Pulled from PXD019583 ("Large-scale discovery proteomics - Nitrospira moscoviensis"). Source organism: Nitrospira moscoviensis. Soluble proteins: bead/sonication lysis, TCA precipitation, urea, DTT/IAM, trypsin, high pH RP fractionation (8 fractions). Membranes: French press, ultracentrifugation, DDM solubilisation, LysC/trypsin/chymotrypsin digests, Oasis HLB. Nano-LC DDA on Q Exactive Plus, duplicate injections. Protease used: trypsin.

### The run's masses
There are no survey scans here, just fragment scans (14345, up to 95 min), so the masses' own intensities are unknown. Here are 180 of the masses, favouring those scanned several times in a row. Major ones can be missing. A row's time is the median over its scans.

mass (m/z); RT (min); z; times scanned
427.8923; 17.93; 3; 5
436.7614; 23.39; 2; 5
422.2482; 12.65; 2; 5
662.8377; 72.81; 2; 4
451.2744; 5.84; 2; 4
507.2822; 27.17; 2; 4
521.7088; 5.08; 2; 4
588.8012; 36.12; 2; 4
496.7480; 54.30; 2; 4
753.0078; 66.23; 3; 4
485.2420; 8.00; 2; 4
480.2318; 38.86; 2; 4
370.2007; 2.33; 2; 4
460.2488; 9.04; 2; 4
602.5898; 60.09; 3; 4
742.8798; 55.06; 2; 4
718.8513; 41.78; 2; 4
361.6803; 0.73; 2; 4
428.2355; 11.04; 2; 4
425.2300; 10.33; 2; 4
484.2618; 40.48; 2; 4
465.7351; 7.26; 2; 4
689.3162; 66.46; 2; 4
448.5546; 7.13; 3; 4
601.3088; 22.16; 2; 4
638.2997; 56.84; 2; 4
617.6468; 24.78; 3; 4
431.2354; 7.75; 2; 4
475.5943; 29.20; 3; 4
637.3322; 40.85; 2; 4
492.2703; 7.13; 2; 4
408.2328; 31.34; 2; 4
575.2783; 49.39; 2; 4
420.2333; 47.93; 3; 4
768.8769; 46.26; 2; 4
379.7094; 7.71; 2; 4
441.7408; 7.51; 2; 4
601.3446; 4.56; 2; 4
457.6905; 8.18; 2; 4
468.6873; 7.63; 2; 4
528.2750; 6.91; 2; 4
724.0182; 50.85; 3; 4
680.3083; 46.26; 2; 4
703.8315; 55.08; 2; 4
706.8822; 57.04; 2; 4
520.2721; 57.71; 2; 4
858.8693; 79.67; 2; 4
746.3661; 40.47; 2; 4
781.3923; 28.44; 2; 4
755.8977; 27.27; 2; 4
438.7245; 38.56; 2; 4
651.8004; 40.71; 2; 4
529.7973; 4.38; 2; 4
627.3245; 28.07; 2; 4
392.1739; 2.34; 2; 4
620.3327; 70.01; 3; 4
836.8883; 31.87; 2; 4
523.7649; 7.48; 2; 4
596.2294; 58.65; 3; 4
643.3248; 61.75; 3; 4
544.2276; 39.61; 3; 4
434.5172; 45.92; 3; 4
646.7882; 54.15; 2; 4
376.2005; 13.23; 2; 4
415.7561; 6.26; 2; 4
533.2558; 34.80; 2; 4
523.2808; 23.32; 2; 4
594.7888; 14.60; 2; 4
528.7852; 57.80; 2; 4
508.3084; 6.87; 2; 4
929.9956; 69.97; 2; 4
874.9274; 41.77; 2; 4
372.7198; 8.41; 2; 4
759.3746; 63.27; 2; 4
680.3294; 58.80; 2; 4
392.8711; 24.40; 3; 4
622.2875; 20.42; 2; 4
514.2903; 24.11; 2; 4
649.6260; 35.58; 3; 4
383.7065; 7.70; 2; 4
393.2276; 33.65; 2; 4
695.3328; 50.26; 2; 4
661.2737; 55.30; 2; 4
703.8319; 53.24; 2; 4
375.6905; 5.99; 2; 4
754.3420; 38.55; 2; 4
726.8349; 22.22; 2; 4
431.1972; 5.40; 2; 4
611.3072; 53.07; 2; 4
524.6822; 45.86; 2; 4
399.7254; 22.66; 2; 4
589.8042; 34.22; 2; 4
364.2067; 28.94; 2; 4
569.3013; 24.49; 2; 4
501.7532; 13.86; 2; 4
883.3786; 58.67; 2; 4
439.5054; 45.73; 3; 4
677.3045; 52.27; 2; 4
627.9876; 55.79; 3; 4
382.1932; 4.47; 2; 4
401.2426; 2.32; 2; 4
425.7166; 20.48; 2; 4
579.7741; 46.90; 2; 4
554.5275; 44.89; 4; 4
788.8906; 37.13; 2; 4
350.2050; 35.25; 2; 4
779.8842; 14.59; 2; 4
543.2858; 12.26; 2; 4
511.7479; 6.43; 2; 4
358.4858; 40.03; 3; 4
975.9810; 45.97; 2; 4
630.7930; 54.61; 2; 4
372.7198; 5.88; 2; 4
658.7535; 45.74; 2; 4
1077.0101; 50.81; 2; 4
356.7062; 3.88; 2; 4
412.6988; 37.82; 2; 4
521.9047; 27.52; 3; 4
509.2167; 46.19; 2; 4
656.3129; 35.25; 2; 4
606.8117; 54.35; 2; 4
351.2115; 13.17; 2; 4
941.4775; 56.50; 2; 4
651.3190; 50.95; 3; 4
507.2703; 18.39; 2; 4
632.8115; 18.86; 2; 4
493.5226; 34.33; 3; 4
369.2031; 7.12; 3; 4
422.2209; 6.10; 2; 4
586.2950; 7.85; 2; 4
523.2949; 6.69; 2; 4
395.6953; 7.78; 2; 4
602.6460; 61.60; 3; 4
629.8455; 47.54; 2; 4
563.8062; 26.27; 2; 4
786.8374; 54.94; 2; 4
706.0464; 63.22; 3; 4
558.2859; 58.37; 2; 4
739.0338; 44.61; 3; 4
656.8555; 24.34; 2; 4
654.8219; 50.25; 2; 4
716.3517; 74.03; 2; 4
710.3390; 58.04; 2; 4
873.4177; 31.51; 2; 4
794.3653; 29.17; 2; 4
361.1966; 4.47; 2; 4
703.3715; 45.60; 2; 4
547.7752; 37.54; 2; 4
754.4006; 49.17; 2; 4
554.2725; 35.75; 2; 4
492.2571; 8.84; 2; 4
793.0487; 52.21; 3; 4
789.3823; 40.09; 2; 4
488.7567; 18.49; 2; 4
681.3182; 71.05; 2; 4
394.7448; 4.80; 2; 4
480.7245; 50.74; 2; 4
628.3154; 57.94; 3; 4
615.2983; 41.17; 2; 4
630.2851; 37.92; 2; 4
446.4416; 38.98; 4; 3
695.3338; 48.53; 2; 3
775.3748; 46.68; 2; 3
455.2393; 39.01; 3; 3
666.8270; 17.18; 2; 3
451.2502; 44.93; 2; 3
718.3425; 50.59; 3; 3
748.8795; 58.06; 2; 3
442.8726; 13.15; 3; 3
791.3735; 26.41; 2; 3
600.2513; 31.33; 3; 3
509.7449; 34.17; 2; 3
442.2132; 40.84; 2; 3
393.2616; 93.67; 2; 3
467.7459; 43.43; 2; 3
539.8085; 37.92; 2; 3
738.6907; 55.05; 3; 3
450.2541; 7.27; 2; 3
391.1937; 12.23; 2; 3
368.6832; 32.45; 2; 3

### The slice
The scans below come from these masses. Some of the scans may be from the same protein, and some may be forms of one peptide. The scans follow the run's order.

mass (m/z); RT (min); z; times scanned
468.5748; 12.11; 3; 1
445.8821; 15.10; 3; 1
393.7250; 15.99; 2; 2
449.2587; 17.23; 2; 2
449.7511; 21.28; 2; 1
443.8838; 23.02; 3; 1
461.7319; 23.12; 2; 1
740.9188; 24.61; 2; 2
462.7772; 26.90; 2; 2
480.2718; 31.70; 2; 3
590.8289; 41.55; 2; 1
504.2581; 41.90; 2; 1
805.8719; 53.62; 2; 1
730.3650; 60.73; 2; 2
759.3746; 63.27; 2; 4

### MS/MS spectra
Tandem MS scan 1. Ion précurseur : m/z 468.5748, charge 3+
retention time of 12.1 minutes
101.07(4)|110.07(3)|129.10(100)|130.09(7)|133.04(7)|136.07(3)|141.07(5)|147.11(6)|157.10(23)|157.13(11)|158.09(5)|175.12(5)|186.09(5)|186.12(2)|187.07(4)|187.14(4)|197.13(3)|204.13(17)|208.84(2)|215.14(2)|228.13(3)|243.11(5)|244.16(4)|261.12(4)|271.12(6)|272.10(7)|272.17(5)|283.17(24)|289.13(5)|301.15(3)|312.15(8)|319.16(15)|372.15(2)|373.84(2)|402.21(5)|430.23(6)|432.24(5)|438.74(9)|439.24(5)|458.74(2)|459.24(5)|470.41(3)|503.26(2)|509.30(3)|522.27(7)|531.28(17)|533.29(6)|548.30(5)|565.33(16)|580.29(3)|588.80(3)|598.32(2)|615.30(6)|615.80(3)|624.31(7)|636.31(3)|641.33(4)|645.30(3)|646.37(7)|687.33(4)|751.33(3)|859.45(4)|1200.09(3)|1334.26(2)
Ranked matches:
1. GVADGQPVDHRPR 99%
From: Putative RNA polymerase sigma-E factor (Sigma-24) (NITMOv2_4588, A0A0K2GJ48)
Assignments: {"y1": 175.12, "y2": 272.17, "y4": 565.33, "y4^2": 283.17, "y7^2": 438.74, "y9^2": 531.28, "y10^2": 588.80, "y11^2": 624.31, "b2": 157.10, "b3": 228.13, "b12^2": 615.30, "y1-NH3": 158.09, "y4-NH3": 548.30, "y7-NH3": 859.45, "y7-NH3^2": 430.23, "y9-H2O^2": 522.27, "y10-NH3^2": 580.29, "y11-NH3^2": 615.80, "a2": 129.10, "internal GQ": 186.09, "internal AD": 187.07, "internal PV": 197.13, "internal PVD": 312.15, "internal ADGQ": 372.15, "Imm-Q": 101.07, "Imm-H": 110.07}

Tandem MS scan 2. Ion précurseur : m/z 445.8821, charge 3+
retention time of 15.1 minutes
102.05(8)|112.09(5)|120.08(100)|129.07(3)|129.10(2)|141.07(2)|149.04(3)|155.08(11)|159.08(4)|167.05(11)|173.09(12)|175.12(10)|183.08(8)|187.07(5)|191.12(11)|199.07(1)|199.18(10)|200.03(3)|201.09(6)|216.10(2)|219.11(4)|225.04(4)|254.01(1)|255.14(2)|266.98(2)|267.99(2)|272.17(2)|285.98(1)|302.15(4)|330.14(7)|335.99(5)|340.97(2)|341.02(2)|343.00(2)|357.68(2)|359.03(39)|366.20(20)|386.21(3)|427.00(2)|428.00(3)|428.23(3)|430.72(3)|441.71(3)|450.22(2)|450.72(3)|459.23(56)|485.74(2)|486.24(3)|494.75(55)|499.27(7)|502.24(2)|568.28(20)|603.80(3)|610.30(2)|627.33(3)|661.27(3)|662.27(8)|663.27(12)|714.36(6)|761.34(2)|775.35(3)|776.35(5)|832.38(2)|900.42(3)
Ranked matches:
1. EAFAGESQANRR 99%
From: Rubrerythrin (rbr, A0A0K2GF07)
Assignments: {"y1": 175.12, "y6^2": 366.20, "y7^2": 430.72, "y8^2": 459.23, "y9^2": 494.75, "y10^2": 568.28, "y11^2": 603.80, "b2": 201.09, "y3-NH3": 428.23, "y4-NH3": 499.27, "y5-NH3": 627.33, "y6-NH3": 714.36, "y6-NH3^2": 357.68, "y8-NH3": 900.42, "y8-H2O^2": 450.22, "y8-NH3^2": 450.72, "y9-H2O^2": 485.74, "y9-NH3^2": 486.24, "b2-H2O": 183.08, "b3-H2O": 330.14, "a1": 102.05, "a2": 173.09, "internal AG": 129.07, "internal GE-CO": 159.08, "internal GE": 187.07, "internal AF-CO": 191.12, "internal SQ": 216.10, "internal AF": 219.11, "Imm-R-NH3": 112.09, "Imm-F": 120.08}

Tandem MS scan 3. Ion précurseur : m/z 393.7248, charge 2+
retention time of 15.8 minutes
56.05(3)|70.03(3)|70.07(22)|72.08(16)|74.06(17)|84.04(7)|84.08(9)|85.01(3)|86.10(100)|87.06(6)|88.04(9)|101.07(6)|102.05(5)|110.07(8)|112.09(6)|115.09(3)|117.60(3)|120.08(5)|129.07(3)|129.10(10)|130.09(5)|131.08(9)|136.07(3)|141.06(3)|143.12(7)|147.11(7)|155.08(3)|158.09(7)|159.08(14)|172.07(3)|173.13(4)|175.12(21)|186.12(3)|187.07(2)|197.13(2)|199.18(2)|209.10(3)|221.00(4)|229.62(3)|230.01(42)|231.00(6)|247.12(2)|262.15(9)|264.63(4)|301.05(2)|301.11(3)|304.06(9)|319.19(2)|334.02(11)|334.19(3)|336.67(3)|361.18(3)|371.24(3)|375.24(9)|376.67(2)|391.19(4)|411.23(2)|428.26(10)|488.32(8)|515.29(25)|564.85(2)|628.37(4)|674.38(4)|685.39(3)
Ranked matches:
1. TGLSGPVR 99%
From: Sulfatase-modifying factor enzyme-like domain-containing protein (NITMOv2_4541, A0A0K2GJ04)
Assignments: {"y1": 175.12, "y3": 371.24, "y4": 428.26, "y5": 515.29, "y6": 628.37, "y7": 685.39, "b2": 159.08, "y1-NH3": 158.09, "y4-NH3": 411.23, "y7-H2O^2": 334.19, "b2-H2O": 141.06, "a1": 74.06, "a2": 131.08, "internal GP": 155.08, "internal PV": 197.13, "Imm-P": 70.07, "Imm-V": 72.08, "Imm-L/I": 86.10, "Imm-R-NH3": 112.09}

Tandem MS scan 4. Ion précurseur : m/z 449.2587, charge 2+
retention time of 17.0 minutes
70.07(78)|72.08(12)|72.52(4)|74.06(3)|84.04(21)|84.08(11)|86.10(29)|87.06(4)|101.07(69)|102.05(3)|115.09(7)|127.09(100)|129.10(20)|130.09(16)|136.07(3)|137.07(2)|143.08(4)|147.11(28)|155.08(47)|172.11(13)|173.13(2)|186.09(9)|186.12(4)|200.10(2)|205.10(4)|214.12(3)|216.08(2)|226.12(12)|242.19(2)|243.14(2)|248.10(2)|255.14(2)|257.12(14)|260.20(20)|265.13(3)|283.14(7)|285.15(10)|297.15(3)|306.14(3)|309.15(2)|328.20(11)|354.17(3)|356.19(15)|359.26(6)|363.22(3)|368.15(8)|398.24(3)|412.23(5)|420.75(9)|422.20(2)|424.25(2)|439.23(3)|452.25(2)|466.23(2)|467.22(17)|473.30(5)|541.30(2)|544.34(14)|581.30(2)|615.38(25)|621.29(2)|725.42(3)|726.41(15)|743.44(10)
Ranked matches:
1. GPQAANVLK 99%
From: DNA-binding transcriptional repressor (cspE, A0A0K2GBE9)
Assignments: {"y1": 147.11, "y2": 260.20, "y3": 359.26, "y4": 473.30, "y5": 544.34, "y6": 615.38, "y7": 743.44, "y8^2": 420.75, "b2": 155.08, "b3": 283.14, "b4": 354.17, "y1-H2O": 129.10, "y1-NH3": 130.09, "y2-H2O": 242.19, "y7-NH3": 726.41, "y8-NH3^2": 412.23, "b2-H2O": 137.07, "b3-H2O": 265.13, "b7-NH3": 621.29, "a2": 127.09, "a3": 255.14, "internal AA-CO": 115.09, "internal AA": 143.08, "internal QA-CO": 172.11, "internal AN": 186.09, "internal NV-CO": 186.12, "internal QA": 200.10, "internal NV": 214.12, "internal PQ": 226.12, "internal AAN": 257.12, "internal ANV": 285.15, "internal PQA": 297.15, "internal AANV": 356.19, "internal ANVL": 398.24, "internal PQAANV": 581.30, "Imm-P": 70.07, "Imm-V": 72.08, "Imm-Q-NH3": 84.04, "Imm-K-NH3": 84.08, "Imm-L/I": 86.10, "Imm-N": 87.06, "Imm-Q": 101.07}

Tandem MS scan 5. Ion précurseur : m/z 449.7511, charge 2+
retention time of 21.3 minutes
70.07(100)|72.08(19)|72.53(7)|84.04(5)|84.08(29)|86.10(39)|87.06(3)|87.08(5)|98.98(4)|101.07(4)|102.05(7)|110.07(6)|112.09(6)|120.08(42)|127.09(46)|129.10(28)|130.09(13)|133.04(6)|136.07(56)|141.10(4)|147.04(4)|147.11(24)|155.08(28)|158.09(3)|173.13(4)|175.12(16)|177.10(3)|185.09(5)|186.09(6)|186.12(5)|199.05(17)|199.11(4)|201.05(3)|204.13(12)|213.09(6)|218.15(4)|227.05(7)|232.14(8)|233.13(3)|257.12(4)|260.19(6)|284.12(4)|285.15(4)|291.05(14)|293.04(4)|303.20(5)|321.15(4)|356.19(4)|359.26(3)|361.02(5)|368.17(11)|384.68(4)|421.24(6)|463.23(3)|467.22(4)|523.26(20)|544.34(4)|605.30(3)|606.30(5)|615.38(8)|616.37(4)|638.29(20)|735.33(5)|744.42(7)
Compared with scan 4, this peptide measures about 0.98 Da heavier. The peaks in common include scan 4's b2, y1, y2, y3, y5 and y6. Moved by the same mass, divided by the ion's charge: that scan's b3 to 284.12, y7 to 744.42, y8^2 to 421.24.
Ranked matches:
1. GPQ(deam)AANVLK 99%
From: DNA-binding transcriptional repressor (cspE, A0A0K2GBE9)
Assignments: {"y1": 147.11, "y2": 260.19, "y3": 359.26, "y5": 544.34, "y6": 615.38, "y7": 744.42, "y8^2": 421.24, "b2": 155.08, "b3": 284.12, "y1-H2O": 129.10, "y1-NH3": 130.09, "a2": 127.09, "internal AN-CO": 158.09, "internal AN": 186.09, "internal AAN": 257.12, "internal ANV": 285.15, "internal AANV": 356.19, "Imm-P": 70.07, "Imm-V": 72.08, "Imm-K-NH3": 84.08, "Imm-L/I": 86.10, "Imm-N": 87.06}

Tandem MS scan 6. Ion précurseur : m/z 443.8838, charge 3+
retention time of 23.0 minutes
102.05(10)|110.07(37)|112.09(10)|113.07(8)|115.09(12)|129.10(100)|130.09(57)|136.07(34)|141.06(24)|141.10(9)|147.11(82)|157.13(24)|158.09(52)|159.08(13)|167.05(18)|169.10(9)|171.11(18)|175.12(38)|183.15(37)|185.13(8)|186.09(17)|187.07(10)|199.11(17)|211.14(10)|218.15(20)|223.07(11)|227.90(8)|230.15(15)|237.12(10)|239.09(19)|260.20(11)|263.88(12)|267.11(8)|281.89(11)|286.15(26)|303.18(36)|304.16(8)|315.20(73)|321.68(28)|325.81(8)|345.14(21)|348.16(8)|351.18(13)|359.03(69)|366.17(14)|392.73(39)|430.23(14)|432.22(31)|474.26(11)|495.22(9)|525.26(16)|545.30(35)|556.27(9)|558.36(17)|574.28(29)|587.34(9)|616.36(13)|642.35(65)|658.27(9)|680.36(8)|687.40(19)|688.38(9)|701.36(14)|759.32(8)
Ranked matches:
1. NAATYEHIDPAK 99%
From: Citramalate synthase (NITMOv2_4464, A0A0K2GIQ1)
Assignments: {"y1": 147.11, "y2": 218.15, "y3": 315.20, "y4": 430.23, "y6": 680.36, "b2": 186.09, "y1-H2O": 129.10, "y1-NH3": 130.09, "a2": 158.09, "internal HID": 366.17, "internal EHID": 495.22, "Imm-E": 102.05, "Imm-H": 110.07, "Imm-Y": 136.07}
Likely interfering peptide: TKTGADIPIEQR (3+), giving y1 175.12, b2 230.15, y2 303.18, y3 432.22, y4 545.30, b6 574.28, y5 642.35

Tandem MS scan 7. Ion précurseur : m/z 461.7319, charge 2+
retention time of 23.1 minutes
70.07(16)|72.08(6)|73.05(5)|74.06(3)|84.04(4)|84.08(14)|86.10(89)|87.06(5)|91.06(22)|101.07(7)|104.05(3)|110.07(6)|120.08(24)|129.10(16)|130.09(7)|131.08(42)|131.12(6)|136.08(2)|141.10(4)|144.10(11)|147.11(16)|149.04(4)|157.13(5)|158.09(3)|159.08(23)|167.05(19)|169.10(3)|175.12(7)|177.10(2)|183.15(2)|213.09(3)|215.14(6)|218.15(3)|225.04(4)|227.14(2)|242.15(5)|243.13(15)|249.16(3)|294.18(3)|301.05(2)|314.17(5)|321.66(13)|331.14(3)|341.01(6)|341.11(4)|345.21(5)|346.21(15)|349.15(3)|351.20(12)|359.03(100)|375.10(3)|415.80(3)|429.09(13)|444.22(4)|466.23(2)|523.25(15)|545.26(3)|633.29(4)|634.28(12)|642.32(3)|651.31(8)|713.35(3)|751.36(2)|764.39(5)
Ranked matches:
1. SALQGDGFK 99%
From: DNA-binding transcriptional repressor (cspE, A0A0K2GBE9)
Assignments: {"y1": 147.11, "y2": 294.18, "y3": 351.20, "y4": 466.23, "y5": 523.25, "y6": 651.31, "y7": 764.39, "b2": 159.08, "y1-H2O": 129.10, "y1-NH3": 130.09, "y6-H2O": 633.29, "y6-NH3": 634.28, "a2": 131.08, "Imm-Q-NH3": 84.04, "Imm-K-NH3": 84.08, "Imm-L/I": 86.10, "Imm-Q": 101.07, "Imm-F": 120.08}

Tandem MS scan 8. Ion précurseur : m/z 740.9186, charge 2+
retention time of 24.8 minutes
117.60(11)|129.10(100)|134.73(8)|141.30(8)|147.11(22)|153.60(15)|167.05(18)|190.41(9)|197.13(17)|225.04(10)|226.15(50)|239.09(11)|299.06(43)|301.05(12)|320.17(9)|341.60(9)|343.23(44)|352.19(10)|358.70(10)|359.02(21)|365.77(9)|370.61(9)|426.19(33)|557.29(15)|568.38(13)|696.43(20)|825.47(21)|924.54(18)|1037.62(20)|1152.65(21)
Ranked matches:
1. EAKDLVEGAPKPVK 99%
From: Multifunctional fusion protein (rplJL, A0A0K2G9H7)
Assignments: {"y1": 147.11, "y3": 343.23, "y5": 568.38, "y7": 696.43, "y8": 825.47, "y9": 924.54, "y10": 1037.62, "y11": 1152.65, "b5": 557.29, "y1-H2O": 129.10, "b4-H2O": 426.19}

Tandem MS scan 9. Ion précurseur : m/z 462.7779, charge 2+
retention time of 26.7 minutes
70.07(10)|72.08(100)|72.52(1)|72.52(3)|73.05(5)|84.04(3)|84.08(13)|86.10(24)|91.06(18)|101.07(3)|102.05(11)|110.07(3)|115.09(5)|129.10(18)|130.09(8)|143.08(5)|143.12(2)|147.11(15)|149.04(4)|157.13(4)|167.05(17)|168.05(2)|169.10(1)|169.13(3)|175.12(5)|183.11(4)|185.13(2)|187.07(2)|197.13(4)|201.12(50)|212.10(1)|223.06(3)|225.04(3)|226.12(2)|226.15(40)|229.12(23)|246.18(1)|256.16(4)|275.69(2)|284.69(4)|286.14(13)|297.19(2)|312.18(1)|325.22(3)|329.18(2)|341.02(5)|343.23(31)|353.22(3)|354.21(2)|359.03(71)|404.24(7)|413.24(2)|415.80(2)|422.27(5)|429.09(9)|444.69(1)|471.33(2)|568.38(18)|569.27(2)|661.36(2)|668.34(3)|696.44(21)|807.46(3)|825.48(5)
Compared with scan 8, this peptide measures about 556.28 Da lighter. Shared peaks include scan 8's y1, y3, y5, y7 and y8.
Ranked matches:
1. VEGAPKPVK 99%
From: Multifunctional fusion protein (rplJL, A0A0K2G9H7)
Assignments: {"y1": 147.11, "y2": 246.18, "y3": 343.23, "y4": 471.33, "y5": 568.38, "y5^2": 284.69, "y7": 696.44, "y8": 825.48, "y8^2": 413.24, "b2": 229.12, "b3": 286.14, "y1-H2O": 129.10, "y1-NH3": 130.09, "y3-H2O": 325.22, "y8-H2O": 807.46, "y8-H2O^2": 404.24, "b7-H2O": 661.36, "a2": 201.12, "internal AP": 169.10, "internal PV-CO": 169.13, "internal EG": 187.07, "internal PV": 197.13, "internal GAP": 226.12, "internal PK": 226.15, "internal APK": 297.19, "internal GAPK": 354.21, "internal PKPV": 422.27, "Imm-P": 70.07, "Imm-V": 72.08, "Imm-E-H2O": 84.04, "Imm-K-NH3": 84.08, "Imm-E": 102.05}

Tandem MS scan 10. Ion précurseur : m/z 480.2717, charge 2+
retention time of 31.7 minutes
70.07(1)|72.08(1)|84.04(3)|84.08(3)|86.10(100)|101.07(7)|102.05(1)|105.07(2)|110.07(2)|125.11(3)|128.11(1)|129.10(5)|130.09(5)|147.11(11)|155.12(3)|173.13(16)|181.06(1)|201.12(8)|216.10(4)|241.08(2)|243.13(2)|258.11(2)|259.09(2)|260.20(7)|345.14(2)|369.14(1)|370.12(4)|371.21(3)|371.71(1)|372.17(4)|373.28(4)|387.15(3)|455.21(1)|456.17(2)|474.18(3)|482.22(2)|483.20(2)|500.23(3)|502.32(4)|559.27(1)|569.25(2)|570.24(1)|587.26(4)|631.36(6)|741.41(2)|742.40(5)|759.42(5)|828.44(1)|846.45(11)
Ranked matches:
1. LSQEELIK 99%
From: Multifunctional fusion protein (rplJL, A0A0K2G9H7)
Assignments: {"y1": 147.11, "y2": 260.20, "y3": 373.28, "y4": 502.32, "y5": 631.36, "y6": 759.42, "y7": 846.45, "b2": 201.12, "b5": 587.26, "y1-H2O": 129.10, "y1-NH3": 130.09, "y6-H2O": 741.41, "y6-NH3": 742.40, "y6-H2O^2": 371.21, "y7-H2O": 828.44, "b5-H2O": 569.25, "b5-NH3": 570.24, "a2": 173.13, "a5": 559.27, "internal SQ": 216.10, "internal EE-H2O": 241.08, "internal EL": 243.13, "internal QE": 258.11, "internal EE": 259.09, "internal SQE": 345.14, "internal QEE-H2O": 369.14, "internal EEL": 372.17, "internal QEE": 387.15, "internal SQEE": 474.18, "internal QEEL": 500.23, "Imm-E-H2O": 84.04, "Imm-K-NH3": 84.08, "Imm-L/I": 86.10, "Imm-Q": 101.07, "Imm-E": 102.05}

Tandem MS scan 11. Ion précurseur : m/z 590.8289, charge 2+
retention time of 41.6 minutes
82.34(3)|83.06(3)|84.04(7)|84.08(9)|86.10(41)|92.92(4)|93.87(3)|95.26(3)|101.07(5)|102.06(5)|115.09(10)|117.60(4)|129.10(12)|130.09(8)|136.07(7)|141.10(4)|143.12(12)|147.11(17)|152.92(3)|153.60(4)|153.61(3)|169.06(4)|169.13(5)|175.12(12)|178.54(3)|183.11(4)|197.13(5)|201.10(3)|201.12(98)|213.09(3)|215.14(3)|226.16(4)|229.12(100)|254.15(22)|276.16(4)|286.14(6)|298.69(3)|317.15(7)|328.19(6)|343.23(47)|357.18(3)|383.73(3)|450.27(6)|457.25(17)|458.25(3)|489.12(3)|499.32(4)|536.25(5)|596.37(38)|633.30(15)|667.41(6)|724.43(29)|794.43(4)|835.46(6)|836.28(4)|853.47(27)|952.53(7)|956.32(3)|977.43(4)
Against scan 9, this peptide measures about 256.10 Da heavier. The peaks in common include scan 9's y1 and y3. Moved by the same mass: that scan's y7 to 952.53 (y9 here).
Ranked matches:
1. DLVEGAPK(fo)PVK 90%
From: Multifunctional fusion protein (rplJL, A0A0K2G9H7)
Assignments: {"y1": 147.11, "y3": 343.23, "y4": 499.32, "y5": 596.37, "y5^2": 298.69, "y6": 667.41, "y7": 724.43, "y8": 853.47, "y9": 952.53, "b2": 229.12, "b3": 328.19, "y1-H2O": 129.10, "y1-NH3": 130.09, "y8-H2O": 835.46, "a2": 201.12, "internal PV-CO": 169.13, "internal PV": 197.13, "internal PK(fo)-CO": 226.16, "internal PK(fo)": 254.15, "internal VEG": 286.14, "internal VEGA": 357.18, "internal PK(fo)PV": 450.27, "Imm-E-H2O": 84.04, "Imm-K-NH3": 84.08, "Imm-L/I": 86.10, "Imm-E": 102.06}

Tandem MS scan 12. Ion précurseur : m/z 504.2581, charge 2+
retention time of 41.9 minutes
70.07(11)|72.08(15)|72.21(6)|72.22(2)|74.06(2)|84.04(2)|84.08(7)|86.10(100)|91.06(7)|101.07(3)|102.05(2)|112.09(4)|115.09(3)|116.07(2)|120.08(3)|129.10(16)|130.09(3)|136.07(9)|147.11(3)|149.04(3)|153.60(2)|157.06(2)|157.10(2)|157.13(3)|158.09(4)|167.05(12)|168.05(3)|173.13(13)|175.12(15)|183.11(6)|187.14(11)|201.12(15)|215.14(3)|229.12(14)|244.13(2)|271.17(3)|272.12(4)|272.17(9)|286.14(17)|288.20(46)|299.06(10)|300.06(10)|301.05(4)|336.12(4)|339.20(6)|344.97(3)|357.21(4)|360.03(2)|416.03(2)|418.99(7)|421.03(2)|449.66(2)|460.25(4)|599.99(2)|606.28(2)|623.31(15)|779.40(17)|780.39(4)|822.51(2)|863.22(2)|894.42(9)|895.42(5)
Ranked matches:
1. IDGVYGDLR 99%
From: Putative dihydroflavonol-4-reductase (dfrA, A0A0K2G7R6)
Assignments: {"y1": 175.12, "y2": 288.20, "y4": 460.25, "y5": 623.31, "y7": 779.40, "y8": 894.42, "b2": 229.12, "b3": 286.14, "y1-NH3": 158.09, "y2-NH3": 271.17, "y5-NH3": 606.28, "a2": 201.12, "internal GV-CO": 129.10, "internal GV": 157.10, "internal DGV": 272.12, "internal YGD": 336.12, "Imm-V": 72.08, "Imm-L/I": 86.10, "Imm-R-NH3": 112.09, "Imm-Y": 136.07}

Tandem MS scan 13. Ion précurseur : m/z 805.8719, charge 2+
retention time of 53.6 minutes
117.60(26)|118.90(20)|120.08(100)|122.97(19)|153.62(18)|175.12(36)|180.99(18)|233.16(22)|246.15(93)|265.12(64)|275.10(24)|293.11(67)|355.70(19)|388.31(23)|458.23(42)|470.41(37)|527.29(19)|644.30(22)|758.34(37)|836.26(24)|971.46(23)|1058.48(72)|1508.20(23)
Ranked matches:
1. EYFISNVNGEPDAR 99%
From: SMP-30/Gluconolactonase/LRE-like region domain-containing protein (NITMOv2_0667, A0A0K2G820)
Assignments: {"y1": 175.12, "y2": 246.15, "y4": 458.23, "y6": 644.30, "y7": 758.34, "y9": 971.46, "y10": 1058.48, "b2": 293.11, "b2-H2O": 275.10, "a2": 265.12, "Imm-F": 120.08}

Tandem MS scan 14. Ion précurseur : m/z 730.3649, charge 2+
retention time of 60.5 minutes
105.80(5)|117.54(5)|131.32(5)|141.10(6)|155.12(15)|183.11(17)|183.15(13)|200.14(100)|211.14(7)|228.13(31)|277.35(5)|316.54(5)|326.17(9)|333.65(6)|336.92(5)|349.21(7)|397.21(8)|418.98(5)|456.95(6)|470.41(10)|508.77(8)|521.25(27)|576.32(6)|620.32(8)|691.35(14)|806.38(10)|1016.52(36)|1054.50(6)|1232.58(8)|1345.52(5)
Ranked matches:
1. NITDPLDAVGN(deam)TTK 95%
From: K(+)-insensitive pyrophosphate-energized proton pump (hppA, A0A0K2GGC2)
Assignments: {"y3": 349.21, "y5": 521.25, "y6": 620.32, "y7": 691.35, "y8": 806.38, "y10": 1016.52, "y10^2": 508.77, "y12": 1232.58, "b2": 228.13, "a2": 200.14, "internal PL-CO": 183.15, "internal PL": 211.14, "internal DPL": 326.17, "internal PLDA": 397.21}

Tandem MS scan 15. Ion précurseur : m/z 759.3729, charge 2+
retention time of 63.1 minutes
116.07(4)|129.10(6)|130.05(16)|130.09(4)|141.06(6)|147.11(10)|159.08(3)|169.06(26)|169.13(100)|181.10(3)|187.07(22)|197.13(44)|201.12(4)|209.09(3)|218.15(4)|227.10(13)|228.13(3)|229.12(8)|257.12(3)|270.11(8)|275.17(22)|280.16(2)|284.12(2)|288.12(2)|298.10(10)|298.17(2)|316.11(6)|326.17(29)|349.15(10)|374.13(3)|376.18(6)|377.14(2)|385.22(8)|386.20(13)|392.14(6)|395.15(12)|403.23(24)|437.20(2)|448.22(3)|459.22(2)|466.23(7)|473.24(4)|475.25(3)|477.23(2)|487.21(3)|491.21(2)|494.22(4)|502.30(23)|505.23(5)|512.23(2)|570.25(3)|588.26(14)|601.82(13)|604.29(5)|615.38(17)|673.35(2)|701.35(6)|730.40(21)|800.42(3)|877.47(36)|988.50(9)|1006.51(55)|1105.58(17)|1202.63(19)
Ranked matches:
1. EGEPVEFDIVQGAK 99%
From: DNA-binding transcriptional repressor (cspE, A0A0K2GBE9)
Assignments: {"y1": 147.11, "y2": 218.15, "y3": 275.17, "y4": 403.23, "y5": 502.30, "y6": 615.38, "y7": 730.40, "y8": 877.47, "y9": 1006.51, "y10": 1105.58, "y11": 1202.63, "y11^2": 601.82, "b2": 187.07, "b3": 316.11, "b5": 512.23, "y1-H2O": 129.10, "y1-NH3": 130.09, "y2-NH3": 201.12, "y4-H2O": 385.22, "y4-NH3": 386.20, "y9-H2O": 988.50, "b2-H2O": 169.06, "b3-H2O": 298.10, "b4-H2O": 395.15, "b5-H2O": 494.22, "a2": 159.08, "a3": 288.12, "internal PV-CO": 169.13, "internal PV": 197.13, "internal EP-H2O": 209.09, "internal EP": 227.10, "internal VQ": 228.13, "internal VE": 229.12, "internal QGA": 257.12, "internal GEP": 284.12, "internal EPV": 326.17, "internal EFD-H2O": 374.13, "internal VEF": 376.18, "internal EFD": 392.14, "internal PVEF": 473.24, "internal FDIV": 475.25, "internal VEFD": 491.21, "internal EFDI": 505.23, "internal PVEFD": 588.26, "internal PVEFDI": 701.35}

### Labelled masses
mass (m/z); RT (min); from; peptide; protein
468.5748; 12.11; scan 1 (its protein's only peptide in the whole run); GVADGQPVDHRPR; Putative RNA polymerase sigma-E factor (Sigma-24) (A0A0K2GJ48) (rests on one peptide)
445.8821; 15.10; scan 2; EAFAGESQANRR; rbr
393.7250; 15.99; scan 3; TGLSGPVR; Sulfatase-modifying factor enzyme-like domain-containing protein (A0A0K2GJ04)
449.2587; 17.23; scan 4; GPQAANVLK; cspE
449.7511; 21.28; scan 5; GPQ(deam)AANVLK; cspE
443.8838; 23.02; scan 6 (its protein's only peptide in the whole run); NAATYEHIDPAK; Citramalate synthase (A0A0K2GIQ1) (rests on one peptide)
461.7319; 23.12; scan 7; SALQGDGFK; cspE
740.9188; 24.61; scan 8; EAKDLVEGAPKPVK; rplJL
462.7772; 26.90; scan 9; VEGAPKPVK; rplJL
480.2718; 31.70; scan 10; LSQEELIK; rplJL
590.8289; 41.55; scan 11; DLVEGAPK(fo)PVK; rplJL
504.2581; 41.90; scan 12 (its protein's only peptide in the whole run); IDGVYGDLR; dfrA (rests on one peptide)
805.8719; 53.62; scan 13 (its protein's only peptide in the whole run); EYFISNVNGEPDAR; SMP-30/Gluconolactonase/LRE-like region domain-containing protein (A0A0K2G820) (rests on one peptide)
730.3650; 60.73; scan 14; NITDPLDAVGN(deam)TTK; hppA
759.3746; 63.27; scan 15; EGEPVEFDIVQGAK; cspE

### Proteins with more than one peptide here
- Scans 4, 5, 7 and 15: 3 peptides of DNA-binding transcriptional repressor (cspE, A0A0K2GBE9). These scans cover residues 32-40 and 44-66 of its 72 residues.
- Scans 8, 9, 10 and 11: 4 peptides of Multifunctional fusion protein (rplJL, A0A0K2G9H7). These scans cover residues 186-193 and 274-287 of its 312 residues.